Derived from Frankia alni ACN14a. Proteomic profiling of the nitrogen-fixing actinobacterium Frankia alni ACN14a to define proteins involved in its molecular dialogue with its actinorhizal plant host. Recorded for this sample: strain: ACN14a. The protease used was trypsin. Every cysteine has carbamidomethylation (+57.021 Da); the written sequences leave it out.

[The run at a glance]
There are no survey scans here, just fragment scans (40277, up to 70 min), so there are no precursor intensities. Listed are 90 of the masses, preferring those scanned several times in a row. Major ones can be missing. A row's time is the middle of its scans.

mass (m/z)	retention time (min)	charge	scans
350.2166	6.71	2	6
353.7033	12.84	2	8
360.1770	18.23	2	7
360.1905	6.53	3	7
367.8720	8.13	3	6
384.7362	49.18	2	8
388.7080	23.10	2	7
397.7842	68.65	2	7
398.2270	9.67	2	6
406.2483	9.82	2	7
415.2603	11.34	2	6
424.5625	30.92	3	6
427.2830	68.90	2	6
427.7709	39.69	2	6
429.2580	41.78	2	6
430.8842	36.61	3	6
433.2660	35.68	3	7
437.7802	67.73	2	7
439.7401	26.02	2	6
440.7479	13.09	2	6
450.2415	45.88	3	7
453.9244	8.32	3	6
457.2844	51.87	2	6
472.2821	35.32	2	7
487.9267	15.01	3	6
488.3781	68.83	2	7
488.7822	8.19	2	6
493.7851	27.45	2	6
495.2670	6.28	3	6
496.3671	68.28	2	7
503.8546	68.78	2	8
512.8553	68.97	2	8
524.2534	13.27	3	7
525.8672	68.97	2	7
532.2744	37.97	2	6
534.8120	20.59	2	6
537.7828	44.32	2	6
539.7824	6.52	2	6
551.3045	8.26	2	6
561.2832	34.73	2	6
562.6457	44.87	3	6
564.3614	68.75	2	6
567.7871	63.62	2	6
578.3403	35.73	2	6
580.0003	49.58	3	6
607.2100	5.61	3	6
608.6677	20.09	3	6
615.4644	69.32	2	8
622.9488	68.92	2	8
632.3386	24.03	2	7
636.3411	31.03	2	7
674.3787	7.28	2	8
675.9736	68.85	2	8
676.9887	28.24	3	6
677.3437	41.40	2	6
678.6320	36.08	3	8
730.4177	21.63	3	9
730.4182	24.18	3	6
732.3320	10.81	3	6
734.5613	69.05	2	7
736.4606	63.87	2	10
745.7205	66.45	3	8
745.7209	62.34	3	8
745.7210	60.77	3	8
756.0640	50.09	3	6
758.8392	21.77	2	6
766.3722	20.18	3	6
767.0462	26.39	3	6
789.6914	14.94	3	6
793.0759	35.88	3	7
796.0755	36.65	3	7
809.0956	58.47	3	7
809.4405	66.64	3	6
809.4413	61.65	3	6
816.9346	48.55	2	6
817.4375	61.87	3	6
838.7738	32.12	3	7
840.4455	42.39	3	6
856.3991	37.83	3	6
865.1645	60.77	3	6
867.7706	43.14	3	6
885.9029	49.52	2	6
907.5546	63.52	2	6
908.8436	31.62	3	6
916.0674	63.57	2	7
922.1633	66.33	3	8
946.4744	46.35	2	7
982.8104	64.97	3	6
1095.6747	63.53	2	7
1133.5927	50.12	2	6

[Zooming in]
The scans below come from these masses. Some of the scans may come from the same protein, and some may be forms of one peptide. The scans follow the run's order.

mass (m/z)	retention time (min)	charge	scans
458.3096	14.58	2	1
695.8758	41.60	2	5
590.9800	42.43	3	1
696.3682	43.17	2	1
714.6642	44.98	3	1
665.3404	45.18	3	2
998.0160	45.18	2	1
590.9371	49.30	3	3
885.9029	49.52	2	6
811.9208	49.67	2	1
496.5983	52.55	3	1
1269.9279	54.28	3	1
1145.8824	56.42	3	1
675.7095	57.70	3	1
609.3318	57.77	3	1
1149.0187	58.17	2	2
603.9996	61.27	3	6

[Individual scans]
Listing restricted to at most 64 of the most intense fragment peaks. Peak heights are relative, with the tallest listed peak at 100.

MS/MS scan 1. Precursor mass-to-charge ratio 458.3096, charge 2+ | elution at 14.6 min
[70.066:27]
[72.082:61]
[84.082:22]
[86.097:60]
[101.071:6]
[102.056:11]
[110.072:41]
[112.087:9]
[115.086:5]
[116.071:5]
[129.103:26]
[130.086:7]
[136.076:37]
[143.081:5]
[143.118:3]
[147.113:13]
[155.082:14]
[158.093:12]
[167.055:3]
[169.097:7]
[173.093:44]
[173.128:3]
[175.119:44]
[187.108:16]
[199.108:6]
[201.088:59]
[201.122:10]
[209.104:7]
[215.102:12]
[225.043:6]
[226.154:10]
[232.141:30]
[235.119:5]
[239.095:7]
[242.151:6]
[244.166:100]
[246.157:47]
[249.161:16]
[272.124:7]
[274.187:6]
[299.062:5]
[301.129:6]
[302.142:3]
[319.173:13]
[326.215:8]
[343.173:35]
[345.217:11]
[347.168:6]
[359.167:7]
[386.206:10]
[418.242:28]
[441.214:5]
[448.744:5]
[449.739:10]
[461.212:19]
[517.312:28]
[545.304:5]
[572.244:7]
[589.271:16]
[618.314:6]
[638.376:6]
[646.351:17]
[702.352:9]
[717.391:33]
Possible sequences: no confident match

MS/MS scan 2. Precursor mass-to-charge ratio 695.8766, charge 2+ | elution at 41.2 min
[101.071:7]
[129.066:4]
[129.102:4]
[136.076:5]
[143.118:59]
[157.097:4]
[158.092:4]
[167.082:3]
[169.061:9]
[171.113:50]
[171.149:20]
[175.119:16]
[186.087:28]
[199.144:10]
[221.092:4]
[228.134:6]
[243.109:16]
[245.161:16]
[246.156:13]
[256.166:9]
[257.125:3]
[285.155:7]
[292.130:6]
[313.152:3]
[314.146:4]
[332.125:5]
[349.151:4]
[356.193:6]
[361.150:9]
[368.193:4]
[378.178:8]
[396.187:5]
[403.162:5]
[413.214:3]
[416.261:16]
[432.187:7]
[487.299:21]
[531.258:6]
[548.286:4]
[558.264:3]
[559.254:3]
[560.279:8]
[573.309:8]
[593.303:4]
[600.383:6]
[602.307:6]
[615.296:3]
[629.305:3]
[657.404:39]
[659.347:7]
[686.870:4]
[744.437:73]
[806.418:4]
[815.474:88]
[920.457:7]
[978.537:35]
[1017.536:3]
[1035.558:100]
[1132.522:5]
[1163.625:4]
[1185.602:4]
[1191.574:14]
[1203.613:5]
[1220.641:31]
Possible sequences:
- AVGQGYASGLAGIAR (confidence 0.99)
What each peak is: 175.119 -> y1, 246.156 -> y2, 416.261 -> y4, 487.299 -> y5, 600.383 -> y6, 657.404 -> y7, 744.437 -> y8, 815.474 -> y9, 978.537 -> y10, 1035.558 -> y11, 1163.625 -> y12, 1220.641 -> y13, 171.113 -> b2, 228.134 -> b3, 356.193 -> b4, 413.214 -> b5, 158.092 -> y1-NH3, 573.309 -> y12-H2O++, 1203.613 -> y13-NH3, 602.307 -> y13-NH3++, 396.187 -> b5-NH3, 558.264 -> b6-H2O, 559.254 -> b6-NH3, 629.305 -> b7-H2O, 143.118 -> a2, 686.870 -> p-H2O++, 129.066 -> int AG, 129.102 -> int VG-CO, 157.097 -> int VG, 186.087 -> int GQ, 221.092 -> int GY, 243.109 -> int GQG, 285.155 -> int VGQ, 292.130 -> int GYA, 349.151 -> int QGY, 101.071 -> imm. Q, 136.076 -> imm. Y
Looks chimeric with: VVGVDNFVNSSPR (2+), giving 199.144 -> b2, 256.166 -> b3, 560.279 -> y5, 659.347 -> y6, 806.418 -> y7, 920.457 -> y8, 1191.574 -> y11

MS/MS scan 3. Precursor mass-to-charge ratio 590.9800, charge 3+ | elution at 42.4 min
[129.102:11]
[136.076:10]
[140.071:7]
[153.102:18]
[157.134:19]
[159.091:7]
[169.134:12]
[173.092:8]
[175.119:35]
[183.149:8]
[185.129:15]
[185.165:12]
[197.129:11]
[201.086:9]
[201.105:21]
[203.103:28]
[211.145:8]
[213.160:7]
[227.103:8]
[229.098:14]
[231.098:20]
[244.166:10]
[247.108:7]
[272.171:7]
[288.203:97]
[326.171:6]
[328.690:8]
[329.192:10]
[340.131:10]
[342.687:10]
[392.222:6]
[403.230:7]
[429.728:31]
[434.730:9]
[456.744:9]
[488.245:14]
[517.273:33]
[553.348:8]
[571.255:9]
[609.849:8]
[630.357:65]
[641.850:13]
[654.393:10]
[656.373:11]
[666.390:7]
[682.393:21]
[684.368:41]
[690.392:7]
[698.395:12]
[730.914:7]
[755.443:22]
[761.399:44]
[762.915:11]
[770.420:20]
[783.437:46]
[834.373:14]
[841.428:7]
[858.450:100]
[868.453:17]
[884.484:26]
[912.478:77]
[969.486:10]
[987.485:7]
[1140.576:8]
Possible sequences: no confident match

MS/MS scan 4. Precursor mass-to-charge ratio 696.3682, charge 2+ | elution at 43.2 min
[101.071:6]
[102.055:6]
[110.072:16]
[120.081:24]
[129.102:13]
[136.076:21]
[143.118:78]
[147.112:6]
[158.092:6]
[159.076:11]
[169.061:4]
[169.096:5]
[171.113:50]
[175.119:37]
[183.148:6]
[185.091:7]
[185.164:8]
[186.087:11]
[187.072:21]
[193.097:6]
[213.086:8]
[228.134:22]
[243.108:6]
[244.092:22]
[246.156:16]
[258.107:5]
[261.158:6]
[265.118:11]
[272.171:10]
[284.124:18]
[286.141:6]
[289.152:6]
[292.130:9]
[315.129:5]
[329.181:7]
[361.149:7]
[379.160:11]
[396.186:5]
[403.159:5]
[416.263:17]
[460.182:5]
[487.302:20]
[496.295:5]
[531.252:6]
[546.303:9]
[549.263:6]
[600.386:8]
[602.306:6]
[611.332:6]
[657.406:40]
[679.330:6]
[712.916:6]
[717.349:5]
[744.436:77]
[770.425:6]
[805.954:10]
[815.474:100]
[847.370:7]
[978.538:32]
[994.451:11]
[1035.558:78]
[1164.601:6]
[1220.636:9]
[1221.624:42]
Compared with scan 2, this peptide measures about 0.98 Da heavier. The peaks in common include scan 2's y4, y5, y6, y7, y8, y9, y10 and y11. Moved by the same mass: that scan's y12 to 1164.601, y13 to 1221.624.
Possible sequences:
- AVGQ(+0.98)GYASGLAGIAR (confidence 0.99)
What each peak is: 175.119 -> y1, 246.156 -> y2, 416.263 -> y4, 487.302 -> y5, 600.386 -> y6, 657.406 -> y7, 744.436 -> y8, 815.474 -> y9, 978.538 -> y10, 1035.558 -> y11, 1164.601 -> y12, 1221.624 -> y13, 171.113 -> b2, 228.134 -> b3, 158.092 -> y1-NH3, 602.306 -> y13-H2O++, 396.186 -> b5-H2O, 143.118 -> a2, 159.076 -> int AS, 187.072 -> int GQ(+0.98), 244.092 -> int GQ(+0.98)G, 286.141 -> int VGQ(+0.98), 292.130 -> int GYA, 329.181 -> int ASGL, 379.160 -> int GYAS, 136.076 -> imm. Y

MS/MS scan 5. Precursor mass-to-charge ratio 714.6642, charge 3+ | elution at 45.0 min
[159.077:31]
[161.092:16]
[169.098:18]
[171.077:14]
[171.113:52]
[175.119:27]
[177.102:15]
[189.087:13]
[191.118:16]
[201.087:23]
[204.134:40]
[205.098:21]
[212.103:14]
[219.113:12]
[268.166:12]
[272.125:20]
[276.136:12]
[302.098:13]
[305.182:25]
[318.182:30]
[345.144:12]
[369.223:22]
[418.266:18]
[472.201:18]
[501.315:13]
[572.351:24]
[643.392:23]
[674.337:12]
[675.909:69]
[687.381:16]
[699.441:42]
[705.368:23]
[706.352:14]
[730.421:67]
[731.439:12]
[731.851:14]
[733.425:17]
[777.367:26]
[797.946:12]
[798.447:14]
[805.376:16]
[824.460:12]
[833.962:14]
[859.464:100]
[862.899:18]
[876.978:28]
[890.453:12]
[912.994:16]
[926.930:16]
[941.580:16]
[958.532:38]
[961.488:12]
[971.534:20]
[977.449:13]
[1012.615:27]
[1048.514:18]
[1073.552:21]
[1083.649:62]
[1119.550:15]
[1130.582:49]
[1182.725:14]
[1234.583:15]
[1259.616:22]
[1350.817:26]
Possible sequences:
- STTGADFDLDASAIACRADGK (confidence 0.99)
What each peak is: 204.134 -> y2, 777.367 -> y7, 890.453 -> y8, 961.488 -> y9, 1048.514 -> y10, 1119.550 -> y11, 1234.583 -> y12, 674.337 -> y13++, 731.851 -> y14++, 862.899 -> y16++, 926.930 -> y18++, 977.449 -> y19++, 189.087 -> b2, 171.077 -> b2-H2O, 272.125 -> b3-H2O, 161.092 -> a2
Looks chimeric with: IGFASAEDPAVAANKPAILTGK (3+), giving 171.113 -> b2, 305.182 -> y3, 318.182 -> b3, 418.266 -> y4, 699.441 -> y7, 941.580 -> y9, 1012.615 -> y10, 1083.649 -> y11, 1182.725 -> y12, 1350.817 -> y14

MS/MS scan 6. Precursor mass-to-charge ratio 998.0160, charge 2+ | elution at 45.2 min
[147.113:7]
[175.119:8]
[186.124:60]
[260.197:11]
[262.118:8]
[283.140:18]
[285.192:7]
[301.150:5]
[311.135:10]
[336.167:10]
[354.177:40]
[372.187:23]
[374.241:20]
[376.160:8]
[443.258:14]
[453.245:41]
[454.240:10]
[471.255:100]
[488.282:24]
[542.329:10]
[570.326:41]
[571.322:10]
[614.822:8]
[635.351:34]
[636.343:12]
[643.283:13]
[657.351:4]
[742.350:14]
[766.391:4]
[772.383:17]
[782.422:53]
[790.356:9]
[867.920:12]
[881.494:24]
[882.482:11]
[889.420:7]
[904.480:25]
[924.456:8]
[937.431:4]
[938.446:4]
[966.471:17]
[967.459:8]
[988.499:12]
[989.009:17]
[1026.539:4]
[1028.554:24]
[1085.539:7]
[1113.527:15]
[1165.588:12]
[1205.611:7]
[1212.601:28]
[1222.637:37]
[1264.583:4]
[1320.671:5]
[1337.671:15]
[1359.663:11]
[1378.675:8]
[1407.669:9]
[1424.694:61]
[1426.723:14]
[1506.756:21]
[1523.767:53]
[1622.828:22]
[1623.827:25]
Possible sequences:
- ADGKVVSDGHFVFFNNLK isolated at M+1 (confidence 0.99)
What each peak is: 147.113 -> y1, 260.197 -> y2, 374.241 -> y3, 488.282 -> y4, 635.351 -> y5, 782.422 -> y6, 881.494 -> y7, 1028.554 -> y8, 1222.637 -> y10, 1337.671 -> y11, 1424.694 -> y12, 1523.767 -> y13, 1622.828 -> y14, 904.480 -> y16++, 372.187 -> b4, 471.255 -> b5, 570.326 -> b6, 657.351 -> b7, 772.383 -> b8, 966.471 -> b10, 1113.527 -> b11, 1212.601 -> b12, 1359.663 -> b13, 1506.756 -> b14, 867.920 -> b16++, 924.456 -> b17++, 1205.611 -> y10-NH3, 1407.669 -> y12-NH3, 354.177 -> b4-H2O, 453.245 -> b5-H2O, 443.258 -> a5, 542.329 -> a6, 1085.539 -> a11, 988.499 -> p-H2O++, 989.009 -> p-NH3++, 186.124 -> int GK, 262.118 -> int FN, 285.192 -> int GKV, 301.150 -> int DGK, 376.160 -> int FNN, 1623.827 -> y14 isotope

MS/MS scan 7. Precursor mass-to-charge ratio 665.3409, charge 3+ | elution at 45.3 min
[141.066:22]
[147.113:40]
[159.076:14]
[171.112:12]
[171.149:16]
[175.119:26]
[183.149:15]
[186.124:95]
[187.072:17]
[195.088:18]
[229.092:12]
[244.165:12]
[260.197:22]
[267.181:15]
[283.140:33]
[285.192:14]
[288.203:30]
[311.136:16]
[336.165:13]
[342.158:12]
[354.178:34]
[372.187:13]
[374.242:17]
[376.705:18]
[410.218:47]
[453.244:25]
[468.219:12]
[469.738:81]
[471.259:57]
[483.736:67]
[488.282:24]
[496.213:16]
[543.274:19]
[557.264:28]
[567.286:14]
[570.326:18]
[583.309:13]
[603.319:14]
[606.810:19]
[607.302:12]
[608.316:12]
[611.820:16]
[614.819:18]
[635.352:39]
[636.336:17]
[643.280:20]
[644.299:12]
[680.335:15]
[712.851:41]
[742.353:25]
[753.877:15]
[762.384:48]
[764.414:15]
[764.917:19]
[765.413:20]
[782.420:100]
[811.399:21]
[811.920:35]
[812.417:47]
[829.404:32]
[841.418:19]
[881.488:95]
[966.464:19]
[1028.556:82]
Possible sequences:
- ADGKVVSDGHFVFFNNLK (confidence 0.99)
What each peak is: 147.113 -> y1, 260.197 -> y2, 374.242 -> y3, 488.282 -> y4, 635.352 -> y5, 782.420 -> y6, 881.488 -> y7, 1028.556 -> y8, 583.309 -> y9++, 611.820 -> y10++, 712.851 -> y12++, 762.384 -> y13++, 811.920 -> y14++, 603.319 -> y16+++, 187.072 -> b2, 372.187 -> b4, 471.259 -> b5, 570.326 -> b6, 829.404 -> b9, 966.464 -> b10, 483.736 -> b10++, 557.264 -> b11++, 606.810 -> b12++, 680.335 -> b13++, 753.877 -> b14++, 354.178 -> b4-H2O, 453.244 -> b5-H2O, 811.399 -> b9-H2O, 159.076 -> a2, 186.124 -> int GK, 195.088 -> int GH, 229.092 -> int NN, 285.192 -> int GKV, 342.158 -> int GHF, 812.417 -> y14++ isotope

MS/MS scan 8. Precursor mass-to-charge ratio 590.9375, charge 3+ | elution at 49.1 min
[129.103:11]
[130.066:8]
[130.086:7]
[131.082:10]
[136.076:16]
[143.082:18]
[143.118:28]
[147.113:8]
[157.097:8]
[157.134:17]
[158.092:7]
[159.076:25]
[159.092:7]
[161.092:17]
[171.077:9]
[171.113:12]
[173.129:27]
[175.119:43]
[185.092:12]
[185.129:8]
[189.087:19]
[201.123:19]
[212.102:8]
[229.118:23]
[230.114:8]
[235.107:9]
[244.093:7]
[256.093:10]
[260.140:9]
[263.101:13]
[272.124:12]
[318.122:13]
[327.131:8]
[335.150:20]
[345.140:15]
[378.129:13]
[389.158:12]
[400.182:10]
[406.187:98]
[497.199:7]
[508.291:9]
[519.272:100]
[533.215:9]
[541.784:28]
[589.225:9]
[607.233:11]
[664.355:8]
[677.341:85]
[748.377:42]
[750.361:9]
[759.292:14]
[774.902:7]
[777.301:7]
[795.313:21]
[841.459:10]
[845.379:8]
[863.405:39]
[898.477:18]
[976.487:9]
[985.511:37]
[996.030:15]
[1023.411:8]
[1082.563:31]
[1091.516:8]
Compared with scan 5, the neutral mass is about 371.18 Da lighter. The peaks in common include scan 5's b2. Moved by the same mass: scan 5's y7 to 406.187 (y3 here), y8 to 519.272 (y4 here), y10 to 677.341 (y6 here), y11 to 748.377 (y7 here), y12 to 863.405 (y8 here).
Possible sequences:
- STTGADFDLDASAIACR (confidence 0.99)
What each peak is: 175.119 -> y1, 335.150 -> y2, 406.187 -> y3, 519.272 -> y4, 260.140 -> y4++, 677.341 -> y6, 748.377 -> y7, 863.405 -> y8, 976.487 -> y9, 1091.516 -> y10, 189.087 -> b2, 533.215 -> b6, 795.313 -> b8, 158.092 -> y1-NH3, 318.122 -> y2-NH3, 389.158 -> y3-NH3, 171.077 -> b2-H2O, 272.124 -> b3-H2O, 400.182 -> b5-H2O, 777.301 -> b8-H2O, 161.092 -> a2, 131.082 -> int TG-CO, 157.134 -> int AI-CO, 159.076 -> int TG, 185.129 -> int AI, 201.123 -> int DL-CO, 212.102 -> int TGA-H2O, 229.118 -> int DL, 230.114 -> int TGA, 235.107 -> int DF-CO, 244.093 -> int GAD, 263.101 -> int DF, 345.140 -> int TGAD, 378.129 -> int DFD

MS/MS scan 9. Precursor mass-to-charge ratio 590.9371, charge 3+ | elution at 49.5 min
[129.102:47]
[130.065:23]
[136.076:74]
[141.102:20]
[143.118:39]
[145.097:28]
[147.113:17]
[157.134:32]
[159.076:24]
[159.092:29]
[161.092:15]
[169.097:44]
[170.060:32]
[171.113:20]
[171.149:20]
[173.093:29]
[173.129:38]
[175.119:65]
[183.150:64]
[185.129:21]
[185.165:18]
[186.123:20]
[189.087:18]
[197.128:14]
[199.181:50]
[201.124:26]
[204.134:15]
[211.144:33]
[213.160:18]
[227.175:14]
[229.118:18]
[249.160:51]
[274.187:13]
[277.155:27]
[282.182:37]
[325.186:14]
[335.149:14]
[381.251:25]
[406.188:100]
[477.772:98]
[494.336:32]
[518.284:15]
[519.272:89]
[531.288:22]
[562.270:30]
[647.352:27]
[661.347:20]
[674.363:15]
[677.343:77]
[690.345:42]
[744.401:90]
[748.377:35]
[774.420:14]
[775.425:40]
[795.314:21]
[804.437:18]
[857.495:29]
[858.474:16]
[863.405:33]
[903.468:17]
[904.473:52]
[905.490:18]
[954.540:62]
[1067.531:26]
The same precursor as scan 8 and at about the same time. Shared peaks include scan 8's b8, y1, y2, y3, y4, y6, y7 and y8.
Possible sequences:
- STTGADFDLDASAIACR (confidence 0.99)
What each peak is: 175.119 -> y1, 335.149 -> y2, 406.188 -> y3, 519.272 -> y4, 677.343 -> y6, 748.377 -> y7, 863.405 -> y8, 189.087 -> b2, 795.314 -> b8, 161.092 -> a2
Looks chimeric with: IIPLGGVGEIGR (2+), giving 227.175 -> b2, 494.336 -> b5, 531.288 -> y5, 744.401 -> y8, 954.540 -> y10

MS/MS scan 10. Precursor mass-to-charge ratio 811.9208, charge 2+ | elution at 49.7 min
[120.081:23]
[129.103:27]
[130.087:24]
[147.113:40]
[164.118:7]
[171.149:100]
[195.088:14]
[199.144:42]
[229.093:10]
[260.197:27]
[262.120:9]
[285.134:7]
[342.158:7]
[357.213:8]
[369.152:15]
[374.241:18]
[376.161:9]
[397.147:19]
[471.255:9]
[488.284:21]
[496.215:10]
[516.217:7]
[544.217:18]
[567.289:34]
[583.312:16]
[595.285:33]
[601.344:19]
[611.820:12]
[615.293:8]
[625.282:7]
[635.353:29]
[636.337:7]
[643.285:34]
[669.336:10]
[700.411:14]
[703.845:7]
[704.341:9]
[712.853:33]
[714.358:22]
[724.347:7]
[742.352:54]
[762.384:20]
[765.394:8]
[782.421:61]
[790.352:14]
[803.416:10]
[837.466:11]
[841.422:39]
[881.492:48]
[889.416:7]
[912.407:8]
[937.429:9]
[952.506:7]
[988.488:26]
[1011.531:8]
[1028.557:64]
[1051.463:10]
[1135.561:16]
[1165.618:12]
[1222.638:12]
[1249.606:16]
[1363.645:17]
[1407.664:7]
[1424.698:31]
Compared with scan 7, the neutral mass is about 371.17 Da lighter. Shared peaks include that scan's y5, y6, y7, y8, y9++, y10++, y12++ and y13++. Moved by the same mass: that scan's b10 to 595.285 (b6 here).
Possible sequences:
- VVSDGHFVFFNNLK (confidence 0.99)
What each peak is: 147.113 -> y1, 260.197 -> y2, 374.241 -> y3, 488.284 -> y4, 635.353 -> y5, 782.421 -> y6, 881.492 -> y7, 1028.557 -> y8, 1165.618 -> y9, 583.312 -> y9++, 1222.638 -> y10, 611.820 -> y10++, 669.336 -> y11++, 1424.698 -> y12, 712.853 -> y12++, 762.384 -> y13++, 199.144 -> b2, 595.285 -> b6, 742.352 -> b7, 841.422 -> b8, 988.488 -> b9, 1135.561 -> b10, 1249.606 -> b11, 1363.645 -> b12, 129.103 -> y1-H2O, 130.087 -> y1-NH3, 357.213 -> y3-NH3, 471.255 -> y4-NH3, 765.394 -> y6-NH3, 1011.531 -> y8-NH3, 1407.664 -> y12-NH3, 703.845 -> y12-H2O++, 704.341 -> y12-NH3++, 724.347 -> b7-H2O, 171.149 -> a2, 567.289 -> a6, 714.358 -> a7, 803.416 -> p-NH3++, 195.088 -> int GH, 229.093 -> int NN, 262.120 -> int FN, 285.134 -> int HF, 342.158 -> int GHF, 376.161 -> int FNN, 397.147 -> int SDGH, 120.081 -> imm. F

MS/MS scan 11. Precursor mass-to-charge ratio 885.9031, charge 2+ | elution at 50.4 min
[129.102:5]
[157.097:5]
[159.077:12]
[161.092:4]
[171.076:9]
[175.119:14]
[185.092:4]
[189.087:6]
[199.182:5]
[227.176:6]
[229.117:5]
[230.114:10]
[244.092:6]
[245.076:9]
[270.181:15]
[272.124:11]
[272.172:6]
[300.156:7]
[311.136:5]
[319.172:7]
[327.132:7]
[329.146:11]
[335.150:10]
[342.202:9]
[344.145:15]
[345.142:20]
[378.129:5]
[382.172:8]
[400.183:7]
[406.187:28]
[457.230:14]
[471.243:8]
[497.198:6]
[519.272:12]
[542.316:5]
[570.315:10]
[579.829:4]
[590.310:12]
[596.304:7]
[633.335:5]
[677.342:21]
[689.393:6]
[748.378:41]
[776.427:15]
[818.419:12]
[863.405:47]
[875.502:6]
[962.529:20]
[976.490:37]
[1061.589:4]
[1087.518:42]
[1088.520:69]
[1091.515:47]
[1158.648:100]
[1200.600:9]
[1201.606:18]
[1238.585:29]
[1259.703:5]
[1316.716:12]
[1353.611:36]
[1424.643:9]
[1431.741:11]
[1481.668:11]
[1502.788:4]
Same neutral mass as scan 8, in a different charge state. Shared peaks include that scan's y2, y3, y4, y6, y7, y8, y9 and y10.
Possible sequences:
- STTGADFDLDASAIACR (confidence 0.99)
What each peak is: 175.119 -> y1, 335.150 -> y2, 406.187 -> y3, 519.272 -> y4, 590.310 -> y5, 677.342 -> y6, 748.378 -> y7, 863.405 -> y8, 976.490 -> y9, 1091.515 -> y10, 1238.585 -> y11, 1353.611 -> y12, 1424.643 -> y13, 1481.668 -> y14, 189.087 -> b2, 171.076 -> b2-H2O, 272.124 -> b3-H2O, 329.146 -> b4-H2O, 400.183 -> b5-H2O, 161.092 -> a2, 159.077 -> int TG, 229.117 -> int DL, 230.114 -> int TGA, 244.092 -> int GAD, 300.156 -> int LDA, 344.145 -> int DLD, 345.142 -> int TGAD, 378.129 -> int DFD
Looks chimeric with: GVLADGTPVSVSGTLVGSR (2+), giving 157.097 -> b2, 270.181 -> b3, 319.172 -> y3, 689.393 -> y7, 776.427 -> y8, 962.529 -> y10, 1061.589 -> y11, 1158.648 -> y12, 1259.703 -> y13, 1316.716 -> y14, 1431.741 -> y15, 1502.788 -> y16

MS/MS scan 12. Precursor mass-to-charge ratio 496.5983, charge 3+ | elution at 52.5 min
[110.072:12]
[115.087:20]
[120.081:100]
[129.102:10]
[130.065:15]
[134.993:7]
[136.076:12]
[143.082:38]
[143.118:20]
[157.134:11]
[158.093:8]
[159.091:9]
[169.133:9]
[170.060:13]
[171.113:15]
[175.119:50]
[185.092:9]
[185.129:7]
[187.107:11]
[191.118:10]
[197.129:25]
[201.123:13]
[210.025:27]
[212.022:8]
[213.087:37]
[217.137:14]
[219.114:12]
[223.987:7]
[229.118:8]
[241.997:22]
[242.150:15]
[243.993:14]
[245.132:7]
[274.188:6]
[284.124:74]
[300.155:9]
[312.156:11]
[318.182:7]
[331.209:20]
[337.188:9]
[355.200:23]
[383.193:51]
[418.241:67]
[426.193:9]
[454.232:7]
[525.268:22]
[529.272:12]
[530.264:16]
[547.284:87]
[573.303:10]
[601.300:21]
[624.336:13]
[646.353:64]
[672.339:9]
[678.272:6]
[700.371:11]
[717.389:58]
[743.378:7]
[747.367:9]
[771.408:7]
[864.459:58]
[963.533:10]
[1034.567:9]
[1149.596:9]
Possible sequences:
- AAVPDAVFAVESGVR (confidence 0.99)
What each peak is: 175.119 -> y1, 274.188 -> y2, 331.209 -> y3, 418.241 -> y4, 547.284 -> y5, 646.353 -> y6, 717.389 -> y7, 864.459 -> y8, 963.533 -> y9, 1034.567 -> y10, 1149.596 -> y11, 143.082 -> b2, 242.150 -> b3, 454.232 -> b5, 525.268 -> b6, 624.336 -> b7, 771.408 -> b8, 158.093 -> y1-NH3, 529.272 -> y5-H2O, 115.087 -> a2, 143.118 -> int AV-CO, 169.133 -> int VP-CO, 171.113 -> int AV, 185.092 -> int PD-CO, 191.118 -> int FA-CO, 197.129 -> int VP, 201.123 -> int VE-CO, 213.087 -> int PD, 219.114 -> int FA, 229.118 -> int VE, 284.124 -> int PDA, 300.155 -> int AVE, 312.156 -> int VPD, 318.182 -> int AVF, 383.193 -> int AVPD, 530.264 -> int PDAVF, 601.300 -> int PDAVFA, 120.081 -> imm. F

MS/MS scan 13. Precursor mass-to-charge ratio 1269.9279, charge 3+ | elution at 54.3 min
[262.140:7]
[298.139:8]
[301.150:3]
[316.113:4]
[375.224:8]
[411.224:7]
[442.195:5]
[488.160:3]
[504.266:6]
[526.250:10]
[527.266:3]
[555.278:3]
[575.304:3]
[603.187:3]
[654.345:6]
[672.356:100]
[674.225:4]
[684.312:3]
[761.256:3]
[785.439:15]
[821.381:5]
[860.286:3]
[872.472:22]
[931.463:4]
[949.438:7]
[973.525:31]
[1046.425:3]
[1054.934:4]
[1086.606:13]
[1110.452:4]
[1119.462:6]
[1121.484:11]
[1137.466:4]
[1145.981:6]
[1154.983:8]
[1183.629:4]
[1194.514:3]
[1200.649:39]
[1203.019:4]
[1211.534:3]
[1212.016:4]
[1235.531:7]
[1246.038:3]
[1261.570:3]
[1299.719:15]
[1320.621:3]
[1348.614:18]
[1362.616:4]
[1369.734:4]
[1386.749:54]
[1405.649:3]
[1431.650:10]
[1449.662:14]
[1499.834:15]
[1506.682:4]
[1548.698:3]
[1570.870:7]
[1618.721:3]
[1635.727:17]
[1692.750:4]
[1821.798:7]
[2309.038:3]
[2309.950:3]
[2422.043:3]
Possible sequences:
- SPEGAIEHQGDNLTGEGEGDDEAISVNLTSLPAEIDK (confidence 0.99)
What each peak is: 262.140 -> y2, 375.224 -> y3, 504.266 -> y4, 575.304 -> y5, 672.356 -> y6, 785.439 -> y7, 872.472 -> y8, 973.525 -> y9, 1086.606 -> y10, 1200.649 -> y11, 1299.719 -> y12, 1386.749 -> y13, 1499.834 -> y14, 1570.870 -> y15, 442.195 -> b5, 555.278 -> b6, 821.381 -> b8, 949.438 -> b9, 1121.484 -> b11, 1235.531 -> b12, 1348.614 -> b13, 1449.662 -> b14, 1506.682 -> b15, 1635.727 -> b16, 1692.750 -> b17, 1821.798 -> b18, 1054.934 -> b21++, 1119.462 -> b22++, 1154.983 -> b23++, 2422.043 -> b24, 654.345 -> y6-H2O, 1183.629 -> y11-NH3, 1369.734 -> y13-NH3, 1431.650 -> b14-H2O, 1046.425 -> b21-NH3++, 1110.452 -> b22-H2O++, 1145.981 -> b23-H2O++, 1246.038 -> b25-H2O++, 1320.621 -> a13, 298.139 -> int PAE, 301.150 -> int SVN, 316.113 -> int EGE, 411.224 -> int LPAE, 526.250 -> int PAEID

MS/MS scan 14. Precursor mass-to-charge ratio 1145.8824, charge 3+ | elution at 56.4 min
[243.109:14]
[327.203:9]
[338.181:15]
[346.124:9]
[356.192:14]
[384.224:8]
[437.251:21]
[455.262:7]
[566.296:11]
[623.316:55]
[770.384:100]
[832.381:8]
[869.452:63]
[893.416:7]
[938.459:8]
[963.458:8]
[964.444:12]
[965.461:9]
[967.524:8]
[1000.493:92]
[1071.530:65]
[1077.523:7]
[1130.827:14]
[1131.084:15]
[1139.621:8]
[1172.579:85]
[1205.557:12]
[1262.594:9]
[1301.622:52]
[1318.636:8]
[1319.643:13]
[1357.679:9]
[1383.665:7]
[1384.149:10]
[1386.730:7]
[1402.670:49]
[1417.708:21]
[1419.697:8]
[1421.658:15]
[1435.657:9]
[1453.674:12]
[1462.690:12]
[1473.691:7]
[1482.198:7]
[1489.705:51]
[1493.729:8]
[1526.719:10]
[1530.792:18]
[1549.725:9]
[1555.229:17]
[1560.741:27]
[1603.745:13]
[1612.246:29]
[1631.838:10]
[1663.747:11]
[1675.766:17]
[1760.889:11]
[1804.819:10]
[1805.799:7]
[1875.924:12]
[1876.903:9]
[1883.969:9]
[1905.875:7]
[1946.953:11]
Possible sequences:
- IVNGAGGTEIARYDLTEDASTETAMVFGEVYR (confidence 0.99)
What each peak is: 338.181 -> y2, 437.251 -> y3, 566.296 -> y4, 623.316 -> y5, 770.384 -> y6, 869.452 -> y7, 1000.493 -> y8, 1071.530 -> y9, 1172.579 -> y10, 1301.622 -> y11, 1402.670 -> y12, 1489.705 -> y13, 1560.741 -> y14, 1675.766 -> y15, 1804.819 -> y16, 1905.875 -> y17, 1262.594 -> y22++, 1383.665 -> y24++, 1462.690 -> y26++, 1526.719 -> y28++, 1555.229 -> y29++, 1612.246 -> y30++, 327.203 -> b3, 384.224 -> b4, 455.262 -> b5, 1139.621 -> b12, 1417.708 -> b14, 1530.792 -> b15, 1631.838 -> b16, 1760.889 -> b17, 1875.924 -> b18, 938.459 -> b18++, 1946.953 -> b19, 1549.725 -> b30++, 1453.674 -> y26-H2O++, 1482.198 -> y27-H2O++, 1603.745 -> y30-NH3++, 965.461 -> b19-NH3++, 243.109 -> int NGA, 346.124 -> int TED

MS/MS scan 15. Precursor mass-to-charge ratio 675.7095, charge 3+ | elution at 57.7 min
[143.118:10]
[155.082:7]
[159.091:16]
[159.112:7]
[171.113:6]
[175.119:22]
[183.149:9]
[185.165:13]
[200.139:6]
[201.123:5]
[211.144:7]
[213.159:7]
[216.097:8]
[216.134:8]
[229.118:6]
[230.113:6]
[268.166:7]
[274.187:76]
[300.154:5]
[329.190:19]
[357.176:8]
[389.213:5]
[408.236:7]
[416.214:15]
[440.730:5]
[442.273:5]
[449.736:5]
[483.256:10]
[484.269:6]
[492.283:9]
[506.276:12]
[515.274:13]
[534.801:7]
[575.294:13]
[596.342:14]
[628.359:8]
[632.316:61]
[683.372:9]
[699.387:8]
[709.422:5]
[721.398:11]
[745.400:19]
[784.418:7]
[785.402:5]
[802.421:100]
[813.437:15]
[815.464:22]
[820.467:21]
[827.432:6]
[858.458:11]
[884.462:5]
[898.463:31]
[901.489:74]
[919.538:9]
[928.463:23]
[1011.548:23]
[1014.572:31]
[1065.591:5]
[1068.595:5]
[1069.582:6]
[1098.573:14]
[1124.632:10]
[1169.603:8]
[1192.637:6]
Possible sequences:
- SKEAPGLTNILVGLGWDVR (confidence 0.99)
What each peak is: 175.119 -> y1, 274.187 -> y2, 389.213 -> y3, 575.294 -> y4, 632.316 -> y5, 745.400 -> y6, 802.421 -> y7, 901.489 -> y8, 1014.572 -> y9, 216.134 -> b2, 416.214 -> b4, 683.372 -> b7, 784.418 -> b8, 898.463 -> b9, 449.736 -> b9++, 1011.548 -> b10, 506.276 -> b10++, 1124.632 -> b11, 785.402 -> y7-NH3, 884.462 -> y8-NH3, 440.730 -> b9-H2O++, 143.118 -> int GL-CO, 155.082 -> int PG, 171.113 -> int GL, 185.165 -> int LV-CO, 213.159 -> int LV, 216.097 -> int TN, 268.166 -> int PGL, 483.256 -> int PGLTN, 596.342 -> int PGLTNI, 159.091 -> imm. W

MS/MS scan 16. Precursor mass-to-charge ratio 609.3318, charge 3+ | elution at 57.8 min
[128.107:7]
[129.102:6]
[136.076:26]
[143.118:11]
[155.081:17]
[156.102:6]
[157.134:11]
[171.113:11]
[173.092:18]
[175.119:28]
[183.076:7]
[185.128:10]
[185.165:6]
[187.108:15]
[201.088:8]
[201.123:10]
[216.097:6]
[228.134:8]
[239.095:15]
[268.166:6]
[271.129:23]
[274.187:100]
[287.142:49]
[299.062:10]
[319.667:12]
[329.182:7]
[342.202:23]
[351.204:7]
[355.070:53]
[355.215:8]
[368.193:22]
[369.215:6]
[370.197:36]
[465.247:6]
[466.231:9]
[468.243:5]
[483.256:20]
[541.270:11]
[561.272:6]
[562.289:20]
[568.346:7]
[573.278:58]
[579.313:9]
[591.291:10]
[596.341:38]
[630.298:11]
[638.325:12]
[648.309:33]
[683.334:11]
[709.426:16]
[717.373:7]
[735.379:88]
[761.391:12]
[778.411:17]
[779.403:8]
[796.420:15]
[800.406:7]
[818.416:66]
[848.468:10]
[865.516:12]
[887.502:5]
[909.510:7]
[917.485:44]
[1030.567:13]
Possible sequences:
- EAPGLTNILVGLGW(+15.99)DVR (confidence 0.75)
What each peak is: 175.119 -> y1, 274.187 -> y2, 591.291 -> y4, 648.309 -> y5, 761.391 -> y6, 818.416 -> y7, 917.485 -> y8, 1030.567 -> y9, 201.088 -> b2, 468.243 -> b5, 683.334 -> b7, 796.420 -> b8, 909.510 -> b9, 573.278 -> y4-H2O, 287.142 -> y4-H2O++, 630.298 -> y5-H2O, 800.406 -> y7-H2O, 183.076 -> b2-H2O, 778.411 -> b8-H2O, 779.403 -> b8-NH3, 173.092 -> a2, 143.118 -> int GL-CO, 155.081 -> int PG, 171.113 -> int GL, 216.097 -> int TN, 228.134 -> int NI, 268.166 -> int PGL, 329.182 -> int LTN, 369.215 -> int PGLT, 483.256 -> int PGLTN, 596.341 -> int PGLTNI

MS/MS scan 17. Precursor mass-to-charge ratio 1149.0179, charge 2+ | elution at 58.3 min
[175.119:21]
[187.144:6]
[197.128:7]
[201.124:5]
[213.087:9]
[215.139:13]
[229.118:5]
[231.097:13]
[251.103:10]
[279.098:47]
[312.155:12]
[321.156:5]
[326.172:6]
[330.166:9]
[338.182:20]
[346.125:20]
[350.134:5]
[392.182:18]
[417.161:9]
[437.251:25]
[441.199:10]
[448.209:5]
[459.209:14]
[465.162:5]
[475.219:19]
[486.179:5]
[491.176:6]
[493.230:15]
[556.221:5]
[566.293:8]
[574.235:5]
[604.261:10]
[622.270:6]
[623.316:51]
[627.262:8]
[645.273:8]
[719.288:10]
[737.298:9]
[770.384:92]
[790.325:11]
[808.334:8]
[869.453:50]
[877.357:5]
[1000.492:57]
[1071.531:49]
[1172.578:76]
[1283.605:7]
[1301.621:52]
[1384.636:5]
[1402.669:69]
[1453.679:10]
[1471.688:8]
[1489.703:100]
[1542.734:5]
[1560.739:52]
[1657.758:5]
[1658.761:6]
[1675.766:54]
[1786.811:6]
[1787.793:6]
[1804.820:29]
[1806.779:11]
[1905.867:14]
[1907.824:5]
Relative to scan 14, the neutral mass is about 1138.60 Da lighter. Recurring here: scan 14's y10, y11, y12, y13, y14, y15, y16 and y17. Shifted by that mass: scan 14's b14 to 279.098 (b2 here), b15 to 392.182 (b3 here), b16 to 493.230 (b4 here), b17 to 622.270 (b5 here), b19 to 808.334 (b7 here).
Possible sequences:
- YDLTEDASTETAMVFGEVYR (confidence 0.99)
What each peak is: 175.119 -> y1, 338.182 -> y2, 437.251 -> y3, 566.293 -> y4, 623.316 -> y5, 770.384 -> y6, 869.453 -> y7, 1000.492 -> y8, 1071.531 -> y9, 1172.578 -> y10, 1301.621 -> y11, 1402.669 -> y12, 1489.703 -> y13, 1560.739 -> y14, 1675.766 -> y15, 1804.820 -> y16, 1905.867 -> y17, 279.098 -> b2, 392.182 -> b3, 493.230 -> b4, 622.270 -> b5, 737.298 -> b6, 808.334 -> b7, 321.156 -> y2-NH3, 1283.605 -> y11-H2O, 1471.688 -> y13-H2O, 1542.734 -> y14-H2O, 1657.758 -> y15-H2O, 1786.811 -> y16-H2O, 1787.793 -> y16-NH3, 475.219 -> b4-H2O, 604.261 -> b5-H2O, 719.288 -> b6-H2O, 790.325 -> b7-H2O, 877.357 -> b8-H2O, 251.103 -> a2, 187.144 -> int LT-CO, 197.128 -> int LT-H2O, 201.124 -> int DL-CO, 213.087 -> int TE-H2O, 215.139 -> int LT, 229.118 -> int DL, 231.097 -> int TE, 312.155 -> int DLT-H2O, 330.166 -> int DLT, 346.125 -> int TED, 417.161 -> int TEDA, 459.209 -> int DLTE, 1658.761 -> y15-H2O isotope

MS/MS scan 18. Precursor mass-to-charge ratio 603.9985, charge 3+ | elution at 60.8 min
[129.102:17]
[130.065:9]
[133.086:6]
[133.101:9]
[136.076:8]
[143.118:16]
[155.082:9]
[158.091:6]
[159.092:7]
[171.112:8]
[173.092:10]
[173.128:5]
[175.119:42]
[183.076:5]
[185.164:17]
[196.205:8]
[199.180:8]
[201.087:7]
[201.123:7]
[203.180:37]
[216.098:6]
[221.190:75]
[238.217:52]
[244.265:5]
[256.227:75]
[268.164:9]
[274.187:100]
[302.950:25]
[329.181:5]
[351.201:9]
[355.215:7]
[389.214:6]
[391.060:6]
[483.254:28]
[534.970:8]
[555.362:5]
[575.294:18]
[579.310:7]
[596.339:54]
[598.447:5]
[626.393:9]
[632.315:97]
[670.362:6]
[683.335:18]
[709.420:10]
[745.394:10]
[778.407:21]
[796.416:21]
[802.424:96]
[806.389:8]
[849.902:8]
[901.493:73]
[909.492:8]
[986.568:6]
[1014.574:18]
Relative to scan 15, this peptide measures about 215.13 Da lighter. The peaks in common include that scan's y2, y3, y4, y5, y6, y7, y8 and y9. Moved by the same mass: scan 15's b4 to 201.087 (b2 here), b9 to 683.335 (b7 here), b10 to 796.416 (b8 here).
Possible sequences:
- EAPGLTNILVGLGWDVR (confidence 0.99)
What each peak is: 175.119 -> y1, 274.187 -> y2, 389.214 -> y3, 575.294 -> y4, 632.315 -> y5, 745.394 -> y6, 802.424 -> y7, 901.493 -> y8, 1014.574 -> y9, 201.087 -> b2, 683.335 -> b7, 796.416 -> b8, 158.091 -> y1-NH3, 183.076 -> b2-H2O, 778.407 -> b8-H2O, 173.092 -> a2, 143.118 -> int GL-CO, 155.082 -> int PG, 171.112 -> int GL, 216.098 -> int TN, 268.164 -> int PGL, 329.181 -> int LTN, 483.254 -> int PGLTN, 596.339 -> int PGLTNI, 159.092 -> imm. W

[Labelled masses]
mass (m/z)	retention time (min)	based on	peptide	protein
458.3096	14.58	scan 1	unassigned	-
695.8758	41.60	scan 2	AVGQGYASGLAGIAR	terE
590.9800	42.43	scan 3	unassigned	-
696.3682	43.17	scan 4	AVGQ(+0.98)GYASGLAGIAR	terE
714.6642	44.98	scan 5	STTGADFDLDASAIACRADGK	terE
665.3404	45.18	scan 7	ADGKVVSDGHFVFFNNLK	terE
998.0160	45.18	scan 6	ADGKVVSDGHFVFFNNLK isolated at M+1	terE
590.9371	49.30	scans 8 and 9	STTGADFDLDASAIACR	terE
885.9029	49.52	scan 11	STTGADFDLDASAIACR	terE
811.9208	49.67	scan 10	VVSDGHFVFFNNLK	terE
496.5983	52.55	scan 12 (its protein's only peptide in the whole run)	AAVPDAVFAVESGVR	Hydrolase (Q0RBH1) (rests on one peptide)
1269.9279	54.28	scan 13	SPEGAIEHQGDNLTGEGEGDDEAISVNLTSLPAEIDK	terE
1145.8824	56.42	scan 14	IVNGAGGTEIARYDLTEDASTETAMVFGEVYR	terE
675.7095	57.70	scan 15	SKEAPGLTNILVGLGWDVR	terE
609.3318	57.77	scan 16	EAPGLTNILVGLGW(+15.99)DVR (uncertain)	terE, if the peptide is right
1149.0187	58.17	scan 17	YDLTEDASTETAMVFGEVYR	terE
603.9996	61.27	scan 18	EAPGLTNILVGLGWDVR	terE

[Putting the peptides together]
- Scans 2, 4, 5, 6, 7, 8, 9, 10, 11, 13, 14, 15, 17 and 18: 10 peptides of Tellurium resistance protein terE (terE, Q0RDE6). These scans cover residues 14-104, 131-162 and 171-185 of its 191 residues. Scan 16 may belong here too.